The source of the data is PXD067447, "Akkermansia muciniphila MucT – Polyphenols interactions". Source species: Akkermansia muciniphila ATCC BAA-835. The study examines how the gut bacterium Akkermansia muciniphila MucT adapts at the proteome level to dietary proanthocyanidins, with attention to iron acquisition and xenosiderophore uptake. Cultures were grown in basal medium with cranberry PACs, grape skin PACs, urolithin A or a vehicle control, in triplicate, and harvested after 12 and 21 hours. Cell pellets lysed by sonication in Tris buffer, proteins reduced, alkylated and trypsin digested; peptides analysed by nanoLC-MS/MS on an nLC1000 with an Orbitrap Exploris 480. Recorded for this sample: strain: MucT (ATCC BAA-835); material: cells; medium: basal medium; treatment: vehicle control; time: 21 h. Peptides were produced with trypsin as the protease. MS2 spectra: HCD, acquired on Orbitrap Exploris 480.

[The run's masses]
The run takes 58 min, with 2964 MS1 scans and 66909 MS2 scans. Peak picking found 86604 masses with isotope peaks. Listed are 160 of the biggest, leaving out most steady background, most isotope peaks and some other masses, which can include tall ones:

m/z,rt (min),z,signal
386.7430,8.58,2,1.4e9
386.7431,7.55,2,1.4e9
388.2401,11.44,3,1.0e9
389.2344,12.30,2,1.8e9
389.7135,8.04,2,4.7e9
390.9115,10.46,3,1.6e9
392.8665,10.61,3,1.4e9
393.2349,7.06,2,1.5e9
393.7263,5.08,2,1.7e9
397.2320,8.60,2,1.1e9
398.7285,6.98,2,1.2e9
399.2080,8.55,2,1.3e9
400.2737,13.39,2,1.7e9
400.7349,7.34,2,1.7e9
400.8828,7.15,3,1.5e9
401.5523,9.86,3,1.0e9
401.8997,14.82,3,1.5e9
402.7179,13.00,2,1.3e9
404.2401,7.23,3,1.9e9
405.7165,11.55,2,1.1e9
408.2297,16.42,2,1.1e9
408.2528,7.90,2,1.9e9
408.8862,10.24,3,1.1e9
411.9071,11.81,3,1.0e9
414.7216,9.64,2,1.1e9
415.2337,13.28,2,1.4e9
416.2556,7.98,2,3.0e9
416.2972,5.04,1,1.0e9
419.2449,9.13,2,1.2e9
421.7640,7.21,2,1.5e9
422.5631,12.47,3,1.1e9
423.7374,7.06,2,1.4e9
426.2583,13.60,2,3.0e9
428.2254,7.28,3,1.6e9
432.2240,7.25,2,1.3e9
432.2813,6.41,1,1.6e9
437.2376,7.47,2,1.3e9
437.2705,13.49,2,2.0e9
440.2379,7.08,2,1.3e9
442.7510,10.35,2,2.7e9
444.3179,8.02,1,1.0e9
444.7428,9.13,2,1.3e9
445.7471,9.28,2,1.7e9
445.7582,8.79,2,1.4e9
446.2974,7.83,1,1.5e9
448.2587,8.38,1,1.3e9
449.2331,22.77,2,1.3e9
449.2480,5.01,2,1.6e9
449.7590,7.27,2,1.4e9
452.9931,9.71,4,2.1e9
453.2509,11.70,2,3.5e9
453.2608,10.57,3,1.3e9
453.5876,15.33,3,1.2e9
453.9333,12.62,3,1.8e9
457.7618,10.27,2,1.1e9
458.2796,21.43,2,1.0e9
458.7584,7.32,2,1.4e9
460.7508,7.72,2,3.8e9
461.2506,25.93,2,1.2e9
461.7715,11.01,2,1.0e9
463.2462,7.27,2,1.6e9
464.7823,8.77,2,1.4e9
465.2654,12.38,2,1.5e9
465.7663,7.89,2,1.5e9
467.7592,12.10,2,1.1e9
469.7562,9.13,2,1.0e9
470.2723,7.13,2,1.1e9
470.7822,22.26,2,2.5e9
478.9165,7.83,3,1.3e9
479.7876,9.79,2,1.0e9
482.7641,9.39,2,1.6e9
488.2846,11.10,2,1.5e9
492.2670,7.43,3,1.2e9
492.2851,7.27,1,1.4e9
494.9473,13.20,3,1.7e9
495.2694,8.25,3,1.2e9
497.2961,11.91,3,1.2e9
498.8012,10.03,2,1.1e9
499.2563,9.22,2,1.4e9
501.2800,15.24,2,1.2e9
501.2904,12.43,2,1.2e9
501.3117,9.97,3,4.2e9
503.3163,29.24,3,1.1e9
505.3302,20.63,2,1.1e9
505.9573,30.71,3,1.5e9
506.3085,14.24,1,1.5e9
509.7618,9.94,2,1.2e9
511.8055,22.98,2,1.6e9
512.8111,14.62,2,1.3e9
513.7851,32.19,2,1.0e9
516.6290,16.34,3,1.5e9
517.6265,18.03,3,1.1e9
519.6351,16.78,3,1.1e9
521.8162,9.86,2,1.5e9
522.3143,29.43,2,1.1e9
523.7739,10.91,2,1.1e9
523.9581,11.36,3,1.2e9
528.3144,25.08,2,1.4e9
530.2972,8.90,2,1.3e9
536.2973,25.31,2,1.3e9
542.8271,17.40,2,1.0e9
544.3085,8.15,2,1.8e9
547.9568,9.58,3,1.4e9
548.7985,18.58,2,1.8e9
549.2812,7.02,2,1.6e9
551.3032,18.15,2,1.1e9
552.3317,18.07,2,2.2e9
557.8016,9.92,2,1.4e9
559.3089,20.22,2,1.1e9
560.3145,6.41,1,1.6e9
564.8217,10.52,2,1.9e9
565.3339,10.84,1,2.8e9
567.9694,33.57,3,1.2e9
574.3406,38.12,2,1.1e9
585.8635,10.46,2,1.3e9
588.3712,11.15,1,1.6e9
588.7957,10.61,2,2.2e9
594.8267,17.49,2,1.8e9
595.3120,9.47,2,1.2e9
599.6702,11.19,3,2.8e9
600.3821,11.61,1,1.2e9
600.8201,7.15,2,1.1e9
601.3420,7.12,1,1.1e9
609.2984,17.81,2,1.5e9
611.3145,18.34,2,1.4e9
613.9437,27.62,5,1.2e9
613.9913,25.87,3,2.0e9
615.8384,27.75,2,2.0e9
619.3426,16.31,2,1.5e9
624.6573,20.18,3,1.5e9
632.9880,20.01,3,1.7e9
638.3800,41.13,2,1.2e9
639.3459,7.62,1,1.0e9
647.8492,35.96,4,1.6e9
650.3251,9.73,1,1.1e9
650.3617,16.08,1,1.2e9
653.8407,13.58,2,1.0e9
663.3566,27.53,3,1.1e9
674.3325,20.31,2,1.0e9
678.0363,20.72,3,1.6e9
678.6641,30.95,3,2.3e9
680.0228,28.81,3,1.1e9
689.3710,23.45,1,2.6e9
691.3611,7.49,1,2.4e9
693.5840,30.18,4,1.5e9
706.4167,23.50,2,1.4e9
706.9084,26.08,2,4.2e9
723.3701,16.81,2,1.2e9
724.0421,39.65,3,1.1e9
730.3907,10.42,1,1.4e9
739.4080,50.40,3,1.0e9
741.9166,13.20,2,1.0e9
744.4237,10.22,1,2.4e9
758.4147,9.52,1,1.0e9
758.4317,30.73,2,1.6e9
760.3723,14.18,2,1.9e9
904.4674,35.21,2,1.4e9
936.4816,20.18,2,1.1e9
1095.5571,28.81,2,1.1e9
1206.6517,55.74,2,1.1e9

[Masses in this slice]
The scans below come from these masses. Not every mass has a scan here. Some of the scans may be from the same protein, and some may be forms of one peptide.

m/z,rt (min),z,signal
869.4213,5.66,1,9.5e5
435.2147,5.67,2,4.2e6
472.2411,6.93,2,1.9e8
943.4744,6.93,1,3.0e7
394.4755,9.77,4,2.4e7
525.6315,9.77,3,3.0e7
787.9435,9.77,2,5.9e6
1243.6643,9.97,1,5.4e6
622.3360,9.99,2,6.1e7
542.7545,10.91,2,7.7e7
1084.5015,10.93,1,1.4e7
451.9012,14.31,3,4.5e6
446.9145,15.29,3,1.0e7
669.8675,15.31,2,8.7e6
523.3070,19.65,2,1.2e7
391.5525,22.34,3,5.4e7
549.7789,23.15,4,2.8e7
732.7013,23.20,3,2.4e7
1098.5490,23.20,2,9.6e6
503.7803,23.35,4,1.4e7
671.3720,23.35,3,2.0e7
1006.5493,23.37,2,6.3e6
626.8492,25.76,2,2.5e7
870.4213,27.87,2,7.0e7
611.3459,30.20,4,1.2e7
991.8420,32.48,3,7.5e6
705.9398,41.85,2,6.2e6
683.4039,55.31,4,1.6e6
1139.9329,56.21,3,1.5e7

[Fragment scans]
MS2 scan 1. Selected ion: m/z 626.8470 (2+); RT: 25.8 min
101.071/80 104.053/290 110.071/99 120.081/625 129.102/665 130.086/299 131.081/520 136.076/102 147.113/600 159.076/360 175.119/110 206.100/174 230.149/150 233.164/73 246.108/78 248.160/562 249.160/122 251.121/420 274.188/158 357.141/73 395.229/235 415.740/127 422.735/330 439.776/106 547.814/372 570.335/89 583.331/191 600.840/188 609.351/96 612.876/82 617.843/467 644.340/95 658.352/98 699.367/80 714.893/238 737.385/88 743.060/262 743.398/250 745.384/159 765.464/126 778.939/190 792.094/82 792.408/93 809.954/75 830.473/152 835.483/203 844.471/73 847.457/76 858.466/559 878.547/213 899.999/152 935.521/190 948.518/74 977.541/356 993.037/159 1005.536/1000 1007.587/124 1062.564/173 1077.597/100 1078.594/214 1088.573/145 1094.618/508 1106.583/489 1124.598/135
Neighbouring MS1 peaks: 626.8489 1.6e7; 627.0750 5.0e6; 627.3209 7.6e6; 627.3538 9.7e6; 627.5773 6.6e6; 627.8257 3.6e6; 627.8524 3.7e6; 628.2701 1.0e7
Matches:
1. SASELRTLFTK (0.99)
Protein: Probable transcriptional regulatory protein Amuc_0709 (Amuc_0709, B2UQ11)
Fragment assignments:
imm(F) 120.08
y1-H2O 129.10
y1-NH3 130.09
a2 131.08
y1 147.11
b2 159.08
y2-H2O 230.15
b3 246.11
y2 248.16
b4-H2O 357.14
y3 395.23
y7++ 439.78
y9++ 547.81
y10++ 583.33
parent-H2O++ 617.84
b6 644.34
b7 745.38
y6 765.46
a8 830.47
b8 858.47
y7 878.55
a9 977.54
b9 1005.54
y8 1007.59
y9-NH3 1077.60
a10 1078.59
b10-H2O 1088.57
y9 1094.62
b10 1106.58

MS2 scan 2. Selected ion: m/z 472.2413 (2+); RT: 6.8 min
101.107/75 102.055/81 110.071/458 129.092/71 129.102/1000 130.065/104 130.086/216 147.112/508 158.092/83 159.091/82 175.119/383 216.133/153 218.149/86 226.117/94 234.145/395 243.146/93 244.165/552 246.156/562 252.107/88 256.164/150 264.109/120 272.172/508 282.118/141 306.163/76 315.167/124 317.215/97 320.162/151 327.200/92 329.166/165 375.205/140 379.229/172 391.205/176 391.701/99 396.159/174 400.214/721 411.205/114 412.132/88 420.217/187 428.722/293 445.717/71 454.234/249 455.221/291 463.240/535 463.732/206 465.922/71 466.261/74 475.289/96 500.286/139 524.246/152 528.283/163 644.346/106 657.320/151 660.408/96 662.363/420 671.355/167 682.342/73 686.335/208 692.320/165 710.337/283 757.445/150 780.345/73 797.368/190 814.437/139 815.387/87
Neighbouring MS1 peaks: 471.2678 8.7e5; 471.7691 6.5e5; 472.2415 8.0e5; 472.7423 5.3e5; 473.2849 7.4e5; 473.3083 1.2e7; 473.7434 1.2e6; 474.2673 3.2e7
Matches:
1. SGHNKWSK (0.99)
Protein: Probable transcriptional regulatory protein Amuc_0709 (Amuc_0709, B2UQ11)
Fragment assignments:
imm(K) 101.11
imm(H) 110.07
y1-H2O 129.10
y1-NH3 130.09
y1 147.11
imm(W) 159.09
y2-H2O 216.13
y2 234.15
internal-NK 243.15
internal-HN 252.11
b3-H2O 264.11
b3 282.12
y6-H2O++ 391.21
y6-NH3++ 391.70
b4 396.16
y6++ 400.21
y3 420.22
y7++ 428.72
parent-H2O++ 463.24
parent-NH3++ 463.73
y5-H2O 644.35
y5 662.36
a6 682.34
b6-H2O 692.32
b6 710.34
b7-NH3 780.35
b7 797.37

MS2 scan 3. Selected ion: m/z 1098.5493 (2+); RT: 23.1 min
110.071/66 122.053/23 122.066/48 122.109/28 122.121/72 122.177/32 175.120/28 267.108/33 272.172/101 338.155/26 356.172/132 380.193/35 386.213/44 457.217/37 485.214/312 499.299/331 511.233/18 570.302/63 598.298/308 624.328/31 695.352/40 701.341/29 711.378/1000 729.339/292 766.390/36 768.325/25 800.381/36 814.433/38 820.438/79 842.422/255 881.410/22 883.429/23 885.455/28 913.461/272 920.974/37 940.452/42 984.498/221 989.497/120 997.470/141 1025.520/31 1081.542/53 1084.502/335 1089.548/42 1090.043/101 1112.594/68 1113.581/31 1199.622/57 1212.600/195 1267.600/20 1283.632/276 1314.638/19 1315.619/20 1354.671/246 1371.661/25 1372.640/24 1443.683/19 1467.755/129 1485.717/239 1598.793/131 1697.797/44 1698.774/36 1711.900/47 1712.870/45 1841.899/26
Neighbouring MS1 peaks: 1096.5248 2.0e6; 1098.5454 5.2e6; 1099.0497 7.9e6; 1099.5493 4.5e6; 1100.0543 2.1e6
Matches:
1. FAHEIMLAAKSGGGDPDLNPR (0.99)
Protein: Probable transcriptional regulatory protein Amuc_0709 (Amuc_0709, B2UQ11)
Fragment assignments:
imm(H) 110.07
y1 175.12
internal-HE 267.11
y2 272.17
b3 356.17
internal-HEI 380.19
y3 386.21
a4 457.22
b4 485.21
y4 499.30
internal-HEIM 511.23
a5 570.30
b5 598.30
a6 701.34
y6 711.38
b6 729.34
a7 814.43
b7 842.42
y8 883.43
b8 913.46
y9 940.45
b9 984.50
y19++ 989.50
y10 997.47
y11 1084.50
parent-H2O++ 1089.55
parent-NH3++ 1090.04
b10 1112.59
b11 1199.62
y12 1212.60
y13 1283.63
y14 1354.67
y15 1467.76
b15 1485.72
y16 1598.79
b17 1697.80

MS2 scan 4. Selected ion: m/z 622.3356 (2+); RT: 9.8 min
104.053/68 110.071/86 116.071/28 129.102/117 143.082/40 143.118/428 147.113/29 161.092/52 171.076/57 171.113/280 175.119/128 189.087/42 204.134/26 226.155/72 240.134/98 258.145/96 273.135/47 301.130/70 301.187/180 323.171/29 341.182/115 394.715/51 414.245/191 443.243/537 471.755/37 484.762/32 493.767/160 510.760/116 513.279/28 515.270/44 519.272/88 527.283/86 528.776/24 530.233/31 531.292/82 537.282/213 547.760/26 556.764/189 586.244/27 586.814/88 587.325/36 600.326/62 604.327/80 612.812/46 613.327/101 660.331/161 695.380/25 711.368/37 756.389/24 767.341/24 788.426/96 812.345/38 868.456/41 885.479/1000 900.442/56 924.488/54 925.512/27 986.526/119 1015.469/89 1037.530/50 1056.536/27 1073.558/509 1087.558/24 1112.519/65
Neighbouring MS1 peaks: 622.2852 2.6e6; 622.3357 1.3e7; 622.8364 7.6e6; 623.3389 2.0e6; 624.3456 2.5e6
Matches:
1. AVSTPKENIER (0.99)
Protein: Probable transcriptional regulatory protein Amuc_0709 (Amuc_0709, B2UQ11)
Fragment assignments:
a2 143.12
internal-ST-CO 161.09
internal-ST-H2O 171.08
b2 171.11
y1 175.12
internal-ST 189.09
internal-PK 226.16
b3-H2O 240.13
b3 258.15
b4-H2O 341.18
y6++ 394.72
y7++ 443.24
y8-H2O++ 484.76
y8++ 493.77
y4-H2O 513.28
y4 531.29
y9++ 537.28
y10++ 586.81
parent-H2O++ 613.33
y5 660.33
internal-PKENIE 711.37
y6 788.43
y7-NH3 868.46
y7 885.48
y8 986.53
y9-NH3 1056.54
y9 1073.56
Probable co-eluting peptide: MPDGSTQPEPGK [z=2] - y1 147.11, y2 204.13, y3 301.19, y5 527.28, y7 756.39, y9 900.44, y10 1015.47, y11 1112.52

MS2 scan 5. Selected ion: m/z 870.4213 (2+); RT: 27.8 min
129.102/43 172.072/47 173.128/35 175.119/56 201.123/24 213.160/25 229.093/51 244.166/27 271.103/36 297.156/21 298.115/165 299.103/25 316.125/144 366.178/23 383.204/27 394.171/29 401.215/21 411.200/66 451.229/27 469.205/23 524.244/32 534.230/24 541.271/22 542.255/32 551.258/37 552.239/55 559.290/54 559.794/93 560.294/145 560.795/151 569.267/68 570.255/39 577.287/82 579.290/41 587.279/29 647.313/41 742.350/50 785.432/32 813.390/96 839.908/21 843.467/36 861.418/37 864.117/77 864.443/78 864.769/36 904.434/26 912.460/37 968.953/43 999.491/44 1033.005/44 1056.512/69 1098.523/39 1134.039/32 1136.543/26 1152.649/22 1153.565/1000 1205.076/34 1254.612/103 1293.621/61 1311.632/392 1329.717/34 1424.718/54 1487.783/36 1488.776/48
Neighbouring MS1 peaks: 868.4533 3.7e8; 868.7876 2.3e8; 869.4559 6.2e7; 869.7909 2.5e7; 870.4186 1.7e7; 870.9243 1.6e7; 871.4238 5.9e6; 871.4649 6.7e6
Matches:
1. NGGSIGTPGSVAYQFER (0.99)
Protein: Probable transcriptional regulatory protein Amuc_0709 (Amuc_0709, B2UQ11)
Fragment assignments:
b2 172.07
internal-SI-CO 173.13
y1 175.12
internal-SI 201.12
b3 229.09
b4-H2O 298.12
b4 316.13
b5-H2O 411.20
y3 451.23
b6-NH3 469.21
b7-H2O 569.27
b7-NH3 570.26
y10++ 577.29
y4 579.29
b7 587.28
y12-H2O++ 647.31
y5 742.35
y6 813.39
parent-H2O++ 861.42
y7 912.46
y8 999.49
y9 1056.51
y10-NH3 1136.54
y10 1153.57
y11 1254.61
y12-H2O 1293.62
y12 1311.63
y13 1424.72

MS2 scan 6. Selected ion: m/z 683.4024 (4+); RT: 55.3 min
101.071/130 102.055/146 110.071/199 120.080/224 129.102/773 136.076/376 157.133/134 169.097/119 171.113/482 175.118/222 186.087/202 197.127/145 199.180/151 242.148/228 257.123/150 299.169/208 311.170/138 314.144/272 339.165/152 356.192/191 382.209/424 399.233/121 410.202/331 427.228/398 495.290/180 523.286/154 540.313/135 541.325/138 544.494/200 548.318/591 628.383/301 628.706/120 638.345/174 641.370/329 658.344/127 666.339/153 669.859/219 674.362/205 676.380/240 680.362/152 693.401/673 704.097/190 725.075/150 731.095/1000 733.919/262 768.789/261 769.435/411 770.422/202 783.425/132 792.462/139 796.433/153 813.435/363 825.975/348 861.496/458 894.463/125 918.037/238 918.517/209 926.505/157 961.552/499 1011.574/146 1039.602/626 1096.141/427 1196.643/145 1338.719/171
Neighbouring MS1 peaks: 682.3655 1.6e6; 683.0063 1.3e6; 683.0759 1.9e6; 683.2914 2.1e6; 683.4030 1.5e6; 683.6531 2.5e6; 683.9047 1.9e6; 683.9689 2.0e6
Matches:
1. LGANAILGVSLALAKAAAAQLHQPLYR (0.99)
Protein: Enolase (eno, B2UQE2)
Fragment assignments:
imm(Q) 101.07
imm(H) 110.07
imm(Y) 136.08
b2 171.11
y1 175.12
internal-AN 186.09
b3 242.15
internal-ANA 257.12
internal-NAI 299.17
internal-GANA 314.14
b4-NH3 339.17
b4 356.19
a5 399.23
b5-NH3 410.20
b5 427.23
b6-NH3 523.29
b6 540.31
y4 548.32
y18+++ 641.37
y12++ 669.86
y5 676.38
y20+++ 693.40
y21+++ 731.10
y13++ 733.92
y22+++ 768.79
y14++ 769.44
y23+++ 792.46
y6 813.44
y15++ 825.98
y16++ 861.50
y17++ 918.04
y7 926.51
y18++ 961.55
y20++ 1039.60
y21++ 1096.14
y10 1196.64
y12 1338.72

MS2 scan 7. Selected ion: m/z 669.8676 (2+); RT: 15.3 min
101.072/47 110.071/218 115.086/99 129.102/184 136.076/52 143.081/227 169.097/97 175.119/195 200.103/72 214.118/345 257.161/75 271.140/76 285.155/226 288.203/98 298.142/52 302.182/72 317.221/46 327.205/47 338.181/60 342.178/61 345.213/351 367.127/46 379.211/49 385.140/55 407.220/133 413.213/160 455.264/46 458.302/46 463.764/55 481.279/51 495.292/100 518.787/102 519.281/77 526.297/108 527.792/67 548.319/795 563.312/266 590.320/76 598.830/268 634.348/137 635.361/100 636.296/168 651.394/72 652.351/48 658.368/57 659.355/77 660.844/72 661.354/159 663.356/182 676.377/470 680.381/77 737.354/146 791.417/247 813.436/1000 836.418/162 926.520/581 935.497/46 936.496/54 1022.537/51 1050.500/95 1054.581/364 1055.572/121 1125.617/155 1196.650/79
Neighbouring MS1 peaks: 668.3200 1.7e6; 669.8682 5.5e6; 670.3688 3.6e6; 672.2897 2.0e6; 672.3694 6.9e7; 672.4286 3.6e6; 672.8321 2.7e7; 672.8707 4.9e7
Relative to scan 6, the neutral mass is about 1391.86 Da lighter. Recurring here: scan 6's y1, y4, y5, y6, y7 and y10.
Matches:
1. AAAAQLHQPLYR (0.99)
Protein: Enolase (eno, B2UQE2)
Fragment assignments:
imm(Q) 101.07
imm(H) 110.07
a2 115.09
imm(Y) 136.08
b2 143.08
y1 175.12
internal-AQ 200.10
b3 214.12
a4 257.16
internal-AAQ 271.14
b4 285.16
y2 338.18
internal-AAAQ 342.18
internal-QLH 379.21
y6++ 407.22
b5 413.21
y7++ 463.76
y8-NH3++ 519.28
b6 526.30
y8++ 527.79
y4 548.32
y9++ 563.31
y10-NH3++ 590.32
y10++ 598.83
y11++ 634.35
a7 635.36
y5-NH3 659.36
parent-NH3++ 661.35
b7 663.36
y5 676.38
b8 791.42
y6 813.44
y7 926.52
y8 1054.58
y9 1125.62
y10 1196.65

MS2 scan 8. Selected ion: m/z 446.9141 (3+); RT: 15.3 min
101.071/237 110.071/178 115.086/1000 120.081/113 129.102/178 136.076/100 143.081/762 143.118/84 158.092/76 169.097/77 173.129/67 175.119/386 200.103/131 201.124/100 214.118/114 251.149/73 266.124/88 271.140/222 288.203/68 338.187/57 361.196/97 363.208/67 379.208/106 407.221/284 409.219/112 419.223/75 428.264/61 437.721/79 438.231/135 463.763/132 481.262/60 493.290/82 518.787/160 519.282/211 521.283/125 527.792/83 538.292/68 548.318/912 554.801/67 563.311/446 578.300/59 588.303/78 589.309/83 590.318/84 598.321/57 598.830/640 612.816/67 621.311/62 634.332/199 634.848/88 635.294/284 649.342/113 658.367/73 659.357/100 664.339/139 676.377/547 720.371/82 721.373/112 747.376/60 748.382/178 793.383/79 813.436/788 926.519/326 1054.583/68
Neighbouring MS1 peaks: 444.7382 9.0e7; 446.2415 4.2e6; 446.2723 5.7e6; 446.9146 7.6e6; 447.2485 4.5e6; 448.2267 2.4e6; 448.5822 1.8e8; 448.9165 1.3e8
The same neutral mass as scan 7, at another charge and at about the same time. Shared peaks include scan 7's y6, y6++, y7, y7++, y8, y8++, y9++ and y10++.
Matches:
1. AAAAQLHQPLYR (0.99)
Protein: Enolase (eno, B2UQE2)
Fragment assignments:
imm(Q) 101.07
imm(H) 110.07
a2 115.09
imm(Y) 136.08
b2 143.08
y1-NH3 158.09
y1 175.12
internal-AQ 200.10
b3 214.12
internal-LH 251.15
internal-HQ 266.12
internal-AAQ 271.14
internal-QLH 379.21
y6++ 407.22
y7++ 463.76
y8-NH3++ 519.28
y8++ 527.79
y4 548.32
y9-NH3++ 554.80
y9++ 563.31
y10-NH3++ 590.32
y10++ 598.83
y5 676.38
y6 813.44
y7 926.52
y8 1054.58

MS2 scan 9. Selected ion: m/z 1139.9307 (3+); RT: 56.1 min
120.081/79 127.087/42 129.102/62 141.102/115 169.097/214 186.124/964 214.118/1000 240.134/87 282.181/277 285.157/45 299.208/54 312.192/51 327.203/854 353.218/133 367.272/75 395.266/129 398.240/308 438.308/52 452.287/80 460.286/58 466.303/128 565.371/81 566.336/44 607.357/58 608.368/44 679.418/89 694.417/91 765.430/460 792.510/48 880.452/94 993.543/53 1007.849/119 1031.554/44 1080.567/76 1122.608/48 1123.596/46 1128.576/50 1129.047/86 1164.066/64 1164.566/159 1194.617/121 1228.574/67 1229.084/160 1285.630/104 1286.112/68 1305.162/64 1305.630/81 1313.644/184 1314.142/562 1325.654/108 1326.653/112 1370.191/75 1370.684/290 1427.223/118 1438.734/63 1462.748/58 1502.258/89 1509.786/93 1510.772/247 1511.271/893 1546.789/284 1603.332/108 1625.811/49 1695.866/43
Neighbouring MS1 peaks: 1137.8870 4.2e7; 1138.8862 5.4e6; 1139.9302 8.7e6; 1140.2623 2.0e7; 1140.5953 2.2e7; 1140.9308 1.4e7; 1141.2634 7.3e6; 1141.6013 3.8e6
Matches:
1. NVIAPALIGLEATEQTTADALMNSLDGTFNKAK (0.99)
Protein: Enolase (eno, B2UQE2)
Fragment assignments:
imm(F) 120.08
y1-H2O 129.10
internal-AP-CO 141.10
internal-AP 169.10
a2 186.12
b2 214.12
internal-APA 240.13
internal-IAP 282.18
a3 299.21
b3 327.20
internal-IAPA 353.22
internal-PALI 395.27
b4 398.24
internal-PALIG 452.29
y4 460.29
internal-PALIGL 565.37
b6 566.34
y5 607.36
b7 679.42
y7 765.43
b8 792.51
y8 880.45
y9 993.54
y10 1080.57
y22++ 1164.07
y22++ M+1 1164.57
y11 1194.62
y23++ 1228.57
y23++ M+1 1229.08
y25++ 1313.64
y25++ M+1 1314.14
y12 1325.65
y12 M+1 1326.65
y26++ 1370.19
y13 1438.73
y29-NH3++ 1502.26
y14 1509.79
y29++ 1510.77
y16 1695.87

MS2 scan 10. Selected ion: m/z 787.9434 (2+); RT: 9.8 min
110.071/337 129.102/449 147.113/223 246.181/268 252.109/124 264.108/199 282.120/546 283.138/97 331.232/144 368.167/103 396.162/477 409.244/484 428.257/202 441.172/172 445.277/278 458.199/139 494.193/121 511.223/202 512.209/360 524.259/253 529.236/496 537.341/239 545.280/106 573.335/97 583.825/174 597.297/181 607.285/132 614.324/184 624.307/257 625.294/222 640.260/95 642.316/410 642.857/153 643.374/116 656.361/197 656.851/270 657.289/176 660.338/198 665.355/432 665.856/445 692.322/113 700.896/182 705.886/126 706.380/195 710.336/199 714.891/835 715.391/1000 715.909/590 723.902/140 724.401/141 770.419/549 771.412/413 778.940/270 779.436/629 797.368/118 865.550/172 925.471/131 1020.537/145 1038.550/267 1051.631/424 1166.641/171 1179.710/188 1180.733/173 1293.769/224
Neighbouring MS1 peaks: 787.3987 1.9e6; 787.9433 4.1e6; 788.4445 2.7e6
Against scan 2, the neutral mass is about 631.40 Da heavier. The peaks in common include that scan's b3, b4, b6, b7 and y1. Shifted by that mass, divided by the ion's charge: scan 2's y2 to 865.55 (y7 here), y3 to 1051.63 (y8 here), y5 to 1293.77 (y10 here), y6++ to 715.91 (y11++ here).
Matches:
1. SGHNKWSKIKYVK (0.99)
Protein: Probable transcriptional regulatory protein Amuc_0709 (Amuc_0709, B2UQ11)
Fragment assignments:
imm(H) 110.07
y1-H2O 129.10
y1 147.11
y2 246.18
internal-HN 252.11
b3-H2O 264.11
b3 282.12
a4 368.17
b4 396.16
y3 409.24
b5 524.26
y4 537.34
b10++ 583.83
b11++ 665.36
b11++ M+1 665.86
b6-H2O 692.32
b12-H2O++ 705.89
b12-NH3++ 706.38
b6 710.34
b12++ 714.89
b12++ M+1 715.39
y11++ 715.91
parent-H2O++ 778.94
parent-NH3++ 779.44
b7 797.37
y7 865.55
b8 925.47
b9-H2O 1020.54
b9 1038.55
y8 1051.63
b10 1166.64
y10 1293.77

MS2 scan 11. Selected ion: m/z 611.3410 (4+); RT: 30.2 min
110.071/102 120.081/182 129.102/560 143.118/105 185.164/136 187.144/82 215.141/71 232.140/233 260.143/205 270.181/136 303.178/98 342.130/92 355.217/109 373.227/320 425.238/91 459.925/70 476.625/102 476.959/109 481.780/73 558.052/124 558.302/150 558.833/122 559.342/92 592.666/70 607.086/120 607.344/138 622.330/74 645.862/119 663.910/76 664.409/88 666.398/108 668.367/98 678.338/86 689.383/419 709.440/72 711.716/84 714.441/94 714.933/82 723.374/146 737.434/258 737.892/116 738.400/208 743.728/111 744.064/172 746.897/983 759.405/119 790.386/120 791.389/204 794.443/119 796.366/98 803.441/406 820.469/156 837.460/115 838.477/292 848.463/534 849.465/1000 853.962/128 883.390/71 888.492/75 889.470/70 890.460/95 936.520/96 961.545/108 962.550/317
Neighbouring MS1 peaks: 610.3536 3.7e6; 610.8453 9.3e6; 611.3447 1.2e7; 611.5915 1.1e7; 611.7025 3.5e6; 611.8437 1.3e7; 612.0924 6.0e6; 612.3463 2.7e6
Matches:
1. LVPEDLTMDTPLPPARIPRPGR isolated at M+1 (0.45)
Protein: Oxidoreductase domain protein (Amuc_1216, B2URF6), if the peptide is right
Fragment assignments:
a2 185.16
y2 232.14
y13+++ 476.63
y13+++ M+1 476.96
y20++++ 558.05
y20++++ M+1 558.30
y10++ 558.83
y12++ 663.91
y12++ M+1 664.41
y18+++ 668.37
y13++ 714.44
y20+++ 743.73
y20+++ M+1 744.06
y15++ 837.46

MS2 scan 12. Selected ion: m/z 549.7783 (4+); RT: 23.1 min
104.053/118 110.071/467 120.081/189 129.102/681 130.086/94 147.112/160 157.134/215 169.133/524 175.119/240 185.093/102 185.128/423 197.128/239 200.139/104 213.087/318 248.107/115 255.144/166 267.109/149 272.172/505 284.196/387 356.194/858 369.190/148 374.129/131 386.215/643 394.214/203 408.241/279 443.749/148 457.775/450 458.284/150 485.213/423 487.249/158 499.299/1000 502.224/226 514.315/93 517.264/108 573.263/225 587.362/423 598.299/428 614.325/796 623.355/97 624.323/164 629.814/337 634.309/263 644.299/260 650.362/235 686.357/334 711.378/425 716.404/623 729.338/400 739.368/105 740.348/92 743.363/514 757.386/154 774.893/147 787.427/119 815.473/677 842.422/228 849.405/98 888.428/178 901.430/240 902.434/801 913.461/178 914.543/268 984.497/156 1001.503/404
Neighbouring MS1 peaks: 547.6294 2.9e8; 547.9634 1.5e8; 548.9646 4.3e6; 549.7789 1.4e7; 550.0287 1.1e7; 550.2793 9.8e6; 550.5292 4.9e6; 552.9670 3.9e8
The same neutral mass as scan 3, at another charge and at about the same time. The peaks in common include that scan's b7, b8, b9, y1, y2, y3, y4 and y6.
Matches:
1. FAHEIMLAAKSGGGDPDLNPR (0.99)
Protein: Probable transcriptional regulatory protein Amuc_0709 (Amuc_0709, B2UQ11)
Fragment assignments:
imm(M) 104.05
imm(H) 110.07
imm(F) 120.08
internal-LA-CO 157.13
y1 175.12
internal-DP-CO 185.09
internal-LA 185.13
internal-AK 200.14
internal-DP 213.09
y2-NH3 255.14
internal-HE 267.11
y2 272.17
y6++ 356.19
y3-NH3 369.19
y3 386.22
b4 485.21
y4 499.30
b5 598.30
y5 614.33
y6 711.38
b6 729.34
b15++ 743.36
b7 842.42
b17++ 849.41
b8 913.46
b9 984.50

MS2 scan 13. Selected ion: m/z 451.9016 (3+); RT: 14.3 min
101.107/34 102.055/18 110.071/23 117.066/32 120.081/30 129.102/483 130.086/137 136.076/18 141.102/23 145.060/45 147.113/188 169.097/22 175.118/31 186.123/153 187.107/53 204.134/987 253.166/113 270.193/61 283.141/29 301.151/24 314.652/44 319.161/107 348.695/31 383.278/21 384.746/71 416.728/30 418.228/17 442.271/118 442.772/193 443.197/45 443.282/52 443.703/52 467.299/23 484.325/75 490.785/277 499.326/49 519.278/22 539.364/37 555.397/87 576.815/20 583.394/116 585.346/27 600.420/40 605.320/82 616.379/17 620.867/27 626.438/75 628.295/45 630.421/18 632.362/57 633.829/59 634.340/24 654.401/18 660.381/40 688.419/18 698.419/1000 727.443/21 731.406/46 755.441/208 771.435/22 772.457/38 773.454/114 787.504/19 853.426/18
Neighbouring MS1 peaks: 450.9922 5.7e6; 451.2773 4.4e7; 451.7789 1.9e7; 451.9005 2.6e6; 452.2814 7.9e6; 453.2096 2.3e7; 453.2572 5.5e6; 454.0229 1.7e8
Matches:
1. SGGGDPDLNPRLR (0.90)
Protein: Probable transcriptional regulatory protein Amuc_0709 (Amuc_0709, B2UQ11)
Fragment assignments:
a2 117.07
b2 145.06
y1 175.12
y6++ 384.75
y8++ 490.79
y10++ 576.82
y11++ 605.32
y12++ 633.83
Probable co-eluting peptide: LRITVDGK [z=2] - y1 147.11, y2 204.13, b2 270.19, y3 319.16, b3 383.28, y4 418.23, b4 484.33, y5 519.28, b5 583.39, y6 632.36, b6 698.42, b7 755.44

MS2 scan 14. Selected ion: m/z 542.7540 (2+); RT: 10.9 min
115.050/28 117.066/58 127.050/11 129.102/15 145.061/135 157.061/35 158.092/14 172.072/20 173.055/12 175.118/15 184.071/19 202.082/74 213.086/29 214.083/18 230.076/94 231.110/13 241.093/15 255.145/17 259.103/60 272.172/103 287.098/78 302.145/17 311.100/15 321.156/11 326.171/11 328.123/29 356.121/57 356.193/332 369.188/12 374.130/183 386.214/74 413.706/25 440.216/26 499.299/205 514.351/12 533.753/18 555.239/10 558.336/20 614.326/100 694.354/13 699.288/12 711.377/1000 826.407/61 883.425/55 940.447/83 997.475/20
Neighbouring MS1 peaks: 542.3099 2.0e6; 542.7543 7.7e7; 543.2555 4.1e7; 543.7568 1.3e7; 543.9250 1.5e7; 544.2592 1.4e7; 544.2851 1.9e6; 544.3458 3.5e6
Relative to scan 13, the neutral mass is about 269.19 Da lighter. Recurring here: scan 13's b2 and y1. Moved by the same mass, divided by the ion's charge: scan 13's y8++ to 356.19 (y6++ here).
Matches:
1. SGGGDPDLNPR (0.99)
Protein: Probable transcriptional regulatory protein Amuc_0709 (Amuc_0709, B2UQ11)
Fragment assignments:
internal-GG 115.05
a2 117.07
b2-H2O 127.05
b2 145.06
y1-NH3 158.09
internal-GGG 172.07
internal-GD 173.06
y1 175.12
b3-H2O 184.07
b3 202.08
internal-DP 213.09
internal-GGD 230.08
a4 231.11
b4-H2O 241.09
y2-NH3 255.15
b4 259.10
y2 272.17
internal-GGGD 287.10
internal-PDL 326.17
b5-H2O 356.12
y6++ 356.19
y3-NH3 369.19
b5 374.13
y3 386.21
y7++ 413.71
internal-PDLN 440.22
y4 499.30
parent-H2O++ 533.75
y5 614.33
y6-NH3 694.35
b8 699.29
y6 711.38
y7 826.41
y8 883.43
y9 940.45
y10 997.48

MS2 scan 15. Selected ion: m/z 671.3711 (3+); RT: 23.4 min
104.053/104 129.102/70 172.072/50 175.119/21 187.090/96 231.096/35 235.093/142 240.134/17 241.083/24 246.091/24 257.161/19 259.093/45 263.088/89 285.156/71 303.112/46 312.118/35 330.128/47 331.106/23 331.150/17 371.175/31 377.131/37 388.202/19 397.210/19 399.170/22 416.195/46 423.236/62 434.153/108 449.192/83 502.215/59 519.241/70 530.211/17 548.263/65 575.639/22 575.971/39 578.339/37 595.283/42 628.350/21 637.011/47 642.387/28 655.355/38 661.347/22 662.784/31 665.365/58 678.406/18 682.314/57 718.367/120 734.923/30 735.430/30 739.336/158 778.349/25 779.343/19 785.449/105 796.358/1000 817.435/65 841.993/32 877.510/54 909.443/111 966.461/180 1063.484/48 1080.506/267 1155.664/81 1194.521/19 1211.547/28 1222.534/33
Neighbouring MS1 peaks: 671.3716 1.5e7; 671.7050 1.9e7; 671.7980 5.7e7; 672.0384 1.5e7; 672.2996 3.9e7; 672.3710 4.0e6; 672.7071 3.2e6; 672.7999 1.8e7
Matches:
1. EEALTNAKPLKVGLVGCGGR (0.99)
Protein: Oxidoreductase domain protein (Amuc_1216, B2URF6)
Fragment assignments:
y1 175.12
a2 231.10
b2-H2O 241.08
b2 259.09
b3-H2O 312.12
b3 330.13
y5 449.19
y6 548.26
y12++ 578.34
y13++ 642.39
y7 661.35
parent-H2O+++ 665.37
y8 718.37
y15++ 734.92
y15++ M+1 735.43
y16++ 785.45
y9 817.44
y17++ 841.99
y18++ 877.51
y12 1155.66

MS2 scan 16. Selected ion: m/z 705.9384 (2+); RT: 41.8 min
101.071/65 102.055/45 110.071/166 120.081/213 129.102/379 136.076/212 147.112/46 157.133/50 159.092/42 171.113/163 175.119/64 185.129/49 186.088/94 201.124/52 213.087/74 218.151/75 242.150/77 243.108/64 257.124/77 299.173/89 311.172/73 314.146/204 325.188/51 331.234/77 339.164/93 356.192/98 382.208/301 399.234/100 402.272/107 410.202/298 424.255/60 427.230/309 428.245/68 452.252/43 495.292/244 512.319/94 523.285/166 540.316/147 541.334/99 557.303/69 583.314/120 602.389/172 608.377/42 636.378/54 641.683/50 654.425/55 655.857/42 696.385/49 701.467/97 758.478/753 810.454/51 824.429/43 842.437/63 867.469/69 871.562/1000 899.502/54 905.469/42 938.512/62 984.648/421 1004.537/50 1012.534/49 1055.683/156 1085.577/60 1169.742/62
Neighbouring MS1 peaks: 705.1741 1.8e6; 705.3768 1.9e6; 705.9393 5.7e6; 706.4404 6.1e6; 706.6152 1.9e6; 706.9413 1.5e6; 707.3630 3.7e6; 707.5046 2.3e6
Against scan 6, this peptide measures about 1319.72 Da lighter. The peaks in common include scan 6's b2, b3, b4, b5 and b6.
Matches:
1. LGANAILGVSLALAK (0.99)
Protein: Enolase (eno, B2UQE2)
Fragment assignments:
y1-H2O 129.10
y1 147.11
internal-AI-CO 157.13
b2 171.11
internal-AI 185.13
internal-AN 186.09
y2-NH3 201.12
y2 218.15
b3 242.15
internal-GAN 243.11
internal-ANA 257.12
internal-NAI 299.17
internal-GANA 314.15
y3 331.23
b4-NH3 339.16
b4 356.19
a5 399.23
y4 402.27
b5-NH3 410.20
b5 427.23
a6 512.32
b6-NH3 523.29
b6 540.32
y6 602.39
b7-NH3 636.38
y8 758.48
y9 871.56
y10 984.65
y11 1055.68

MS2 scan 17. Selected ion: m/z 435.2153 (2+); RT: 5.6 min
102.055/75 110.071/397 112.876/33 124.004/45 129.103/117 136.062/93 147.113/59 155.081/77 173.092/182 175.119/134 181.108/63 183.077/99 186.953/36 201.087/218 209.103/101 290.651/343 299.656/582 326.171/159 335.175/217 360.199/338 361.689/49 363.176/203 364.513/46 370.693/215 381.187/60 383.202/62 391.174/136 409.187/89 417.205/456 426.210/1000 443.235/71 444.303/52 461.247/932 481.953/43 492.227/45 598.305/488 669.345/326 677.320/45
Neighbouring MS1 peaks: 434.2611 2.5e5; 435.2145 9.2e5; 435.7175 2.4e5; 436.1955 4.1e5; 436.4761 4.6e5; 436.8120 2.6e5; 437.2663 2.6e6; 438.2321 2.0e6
Matches:
1. EAAHTGQR (0.99)
Protein: Oxidoreductase domain protein (Amuc_1216, B2URF6)
Fragment assignments:
a1 102.06
imm(H) 110.07
a2 173.09
y1 175.12
internal-AH-CO 181.11
b2-H2O 183.08
b2 201.09
internal-AH 209.10
y5-H2O++ 290.65
y5++ 299.66
y6-H2O++ 326.17
y6++ 335.18
y3 360.20
y7-H2O++ 361.69
y7++ 370.69
a4 381.19
b4-H2O 391.17
b4 409.19
parent-H2O++ 426.21
y4-H2O 443.24
y4 461.25
y5 598.31
y6 669.35

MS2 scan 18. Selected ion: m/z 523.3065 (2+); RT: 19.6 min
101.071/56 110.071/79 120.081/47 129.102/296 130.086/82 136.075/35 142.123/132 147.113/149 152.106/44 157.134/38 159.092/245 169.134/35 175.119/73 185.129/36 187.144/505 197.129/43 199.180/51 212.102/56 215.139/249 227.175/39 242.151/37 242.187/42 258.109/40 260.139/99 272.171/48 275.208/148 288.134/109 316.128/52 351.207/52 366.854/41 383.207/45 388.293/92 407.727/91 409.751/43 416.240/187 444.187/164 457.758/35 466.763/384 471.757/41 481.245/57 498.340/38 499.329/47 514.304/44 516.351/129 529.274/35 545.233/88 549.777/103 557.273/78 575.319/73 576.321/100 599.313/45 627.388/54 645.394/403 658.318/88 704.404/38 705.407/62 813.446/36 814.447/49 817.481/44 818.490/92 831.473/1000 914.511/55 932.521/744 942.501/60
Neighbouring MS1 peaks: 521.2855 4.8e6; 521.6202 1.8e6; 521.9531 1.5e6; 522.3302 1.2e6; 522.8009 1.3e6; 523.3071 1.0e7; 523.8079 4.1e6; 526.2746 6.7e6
Matches:
1. ITWEQIKK (0.99)
Protein: Oxidoreductase domain protein (Amuc_1216, B2URF6)
Fragment assignments:
imm(Q) 101.07
y1-H2O 129.10
y1-NH3 130.09
y1 147.11
imm(W) 159.09
a2 187.14
b2-H2O 197.13
b2 215.14
internal-QI 242.15
internal-IK 242.19
internal-EQ 258.11
internal-TW-CO 260.14
y2 275.21
internal-TW 288.13
internal-WE 316.13
b3-H2O 383.21
y3 388.29
y6-NH3++ 407.73
y6++ 416.24
internal-WEQ 444.19
y7-H2O++ 457.76
y7++ 466.76
y4-H2O 498.34
y4-NH3 499.33
parent-H2O++ 514.30
y4 516.35
internal-TWEQ 545.23
internal-WEQI 557.27
y5-H2O 627.39
y5 645.39
b5 658.32
y6-NH3 814.45
y6 831.47
y7-H2O 914.51
y7 932.52

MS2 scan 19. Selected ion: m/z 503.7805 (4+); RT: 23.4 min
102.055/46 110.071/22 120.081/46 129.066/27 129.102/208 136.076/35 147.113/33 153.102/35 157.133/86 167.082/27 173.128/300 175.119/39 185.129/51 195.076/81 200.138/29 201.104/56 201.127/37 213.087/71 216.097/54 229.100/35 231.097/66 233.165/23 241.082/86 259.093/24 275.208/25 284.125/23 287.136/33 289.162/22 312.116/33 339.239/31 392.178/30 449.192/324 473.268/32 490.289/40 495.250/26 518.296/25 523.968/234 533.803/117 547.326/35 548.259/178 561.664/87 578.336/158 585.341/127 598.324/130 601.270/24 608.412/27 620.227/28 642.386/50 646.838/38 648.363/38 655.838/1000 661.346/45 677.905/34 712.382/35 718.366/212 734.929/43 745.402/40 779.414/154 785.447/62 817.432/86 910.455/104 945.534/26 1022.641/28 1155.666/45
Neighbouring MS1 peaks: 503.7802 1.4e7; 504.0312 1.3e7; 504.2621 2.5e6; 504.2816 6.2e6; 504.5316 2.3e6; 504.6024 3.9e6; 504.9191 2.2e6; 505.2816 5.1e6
The same neutral mass as scan 15, in a different charge state and at about the same time. The peaks in common include scan 15's y7, y8, y9, y12, y12++, y13++, y15++ and y16++.
Matches:
1. EEALTNAKPLKVGLVGCGGR (0.99)
Protein: Oxidoreductase domain protein (Amuc_1216, B2URF6)
Fragment assignments:
a1 102.06
y1 175.12
a2 231.10
b2-H2O 241.08
b2 259.09
internal-TNA 287.14
y3 289.16
b3-H2O 312.12
internal-KPL 339.24
y5 449.19
y10++ 473.27
y15+++ 490.29
y16+++ 523.97
y6 548.26
y17+++ 561.66
y12++ 578.34
y18+++ 585.34
internal-PLKVGL 608.41
y13++ 642.39
y7 661.35
y14++ 677.91
y8 718.37
y15++ 734.93
y16++ 785.45
y9 817.43
y10 945.53
y12 1155.67

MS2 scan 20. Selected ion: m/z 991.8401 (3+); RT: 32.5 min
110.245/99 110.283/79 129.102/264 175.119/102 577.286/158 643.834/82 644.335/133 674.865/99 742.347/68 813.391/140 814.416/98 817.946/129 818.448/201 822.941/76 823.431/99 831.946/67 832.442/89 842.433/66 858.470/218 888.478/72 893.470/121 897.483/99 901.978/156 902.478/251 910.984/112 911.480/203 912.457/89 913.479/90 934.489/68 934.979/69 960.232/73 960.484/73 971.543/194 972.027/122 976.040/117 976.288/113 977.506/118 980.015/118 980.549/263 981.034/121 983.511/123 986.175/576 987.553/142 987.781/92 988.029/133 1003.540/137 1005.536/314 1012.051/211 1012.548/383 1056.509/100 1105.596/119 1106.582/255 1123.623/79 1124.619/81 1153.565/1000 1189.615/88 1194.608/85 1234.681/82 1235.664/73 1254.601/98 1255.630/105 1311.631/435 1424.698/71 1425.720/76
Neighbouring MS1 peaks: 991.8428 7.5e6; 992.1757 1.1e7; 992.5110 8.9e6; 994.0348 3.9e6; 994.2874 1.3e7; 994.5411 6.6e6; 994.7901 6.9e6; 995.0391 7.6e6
Against scan 5, this peptide measures about 1233.67 Da heavier. The peaks in common include scan 5's y6, y7, y9, y10, y10++, y11, y12 and y13.
Matches:
1. SASELRTLFTKNGGSIGTPGSVAYQFER (0.99)
Protein: Probable transcriptional regulatory protein Amuc_0709 (Amuc_0709, B2UQ11)
Fragment assignments:
y1 175.12
y10++ 577.29
b6 644.34
b12++ 674.87
y5 742.35
y6 813.39
b16-H2O++ 822.94
b16-NH3++ 823.43
b16++ 831.95
b16++ M+1 832.44
b8 858.47
b18-H2O++ 901.98
b18-NH3++ 902.48
b18++ 910.98
b18++ M+1 911.48
y7 912.46
parent-NH3+++ 986.18
b20++ 988.03
b9 1005.54
y9 1056.51
b10 1106.58
y10 1153.57
b24-NH3++ 1189.62
b11 1234.68
y11 1254.60
y12 1311.63
y13 1424.70

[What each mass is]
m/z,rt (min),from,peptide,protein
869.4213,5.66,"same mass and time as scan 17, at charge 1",EAAHTGQR,Oxidoreductase domain protein (B2URF6)
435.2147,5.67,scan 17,EAAHTGQR,Oxidoreductase domain protein (B2URF6)
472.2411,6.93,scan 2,SGHNKWSK,Amuc_0709
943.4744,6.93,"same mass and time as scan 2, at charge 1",SGHNKWSK,Amuc_0709
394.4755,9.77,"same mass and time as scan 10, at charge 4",SGHNKWSKIKYVK,Amuc_0709
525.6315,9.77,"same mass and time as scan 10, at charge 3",SGHNKWSKIKYVK,Amuc_0709
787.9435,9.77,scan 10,SGHNKWSKIKYVK,Amuc_0709
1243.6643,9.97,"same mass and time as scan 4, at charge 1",AVSTPKENIER,Amuc_0709
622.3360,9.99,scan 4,AVSTPKENIER,Amuc_0709
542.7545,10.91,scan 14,SGGGDPDLNPR,Amuc_0709
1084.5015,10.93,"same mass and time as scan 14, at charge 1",SGGGDPDLNPR,Amuc_0709
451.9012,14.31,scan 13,SGGGDPDLNPRLR,Amuc_0709
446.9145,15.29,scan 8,AAAAQLHQPLYR,eno
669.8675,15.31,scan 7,AAAAQLHQPLYR,eno
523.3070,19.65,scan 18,ITWEQIKK,Oxidoreductase domain protein (B2URF6)
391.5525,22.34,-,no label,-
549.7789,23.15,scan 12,FAHEIMLAAKSGGGDPDLNPR,Amuc_0709
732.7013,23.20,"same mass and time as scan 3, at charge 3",FAHEIMLAAKSGGGDPDLNPR,Amuc_0709
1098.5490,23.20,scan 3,FAHEIMLAAKSGGGDPDLNPR,Amuc_0709
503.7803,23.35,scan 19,EEALTNAKPLKVGLVGCGGR,Oxidoreductase domain protein (B2URF6)
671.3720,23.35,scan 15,EEALTNAKPLKVGLVGCGGR,Oxidoreductase domain protein (B2URF6)
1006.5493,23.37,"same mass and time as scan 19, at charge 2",EEALTNAKPLKVGLVGCGGR,Oxidoreductase domain protein (B2URF6)
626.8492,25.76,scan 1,SASELRTLFTK,Amuc_0709
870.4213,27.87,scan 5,NGGSIGTPGSVAYQFER,Amuc_0709
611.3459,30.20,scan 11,LVPEDLTMDTPLPPARIPRPGR isolated at M+1 (only a guess),"Oxidoreductase domain protein (B2URF6), if the peptide is right"
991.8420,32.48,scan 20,SASELRTLFTKNGGSIGTPGSVAYQFER,Amuc_0709
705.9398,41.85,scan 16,LGANAILGVSLALAK,eno
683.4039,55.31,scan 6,LGANAILGVSLALAKAAAAQLHQPLYR,eno
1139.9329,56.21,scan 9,NVIAPALIGLEATEQTTADALMNSLDGTFNKAK,eno

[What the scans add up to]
- Scans 1, 2, 3, 4, 5, 10, 12, 13, 14 and 20: 9 peptides of Probable transcriptional regulatory protein Amuc_0709 (Amuc_0709, B2UQ11). These scans cover residues 2-14, 28-50, 58-68 and 109-136 of its 251 residues.
- Scans 6, 7, 8, 9 and 16: 4 peptides of Enolase (eno, B2UQE2). These scans cover residues 75-134 of its 429 residues.
- Scans 15, 17, 18 and 19: 3 peptides of Oxidoreductase domain protein (Amuc_1216, B2URF6). These scans cover residues 31-50 and 382-397 of its 425 residues. Scan 11 may belong here too.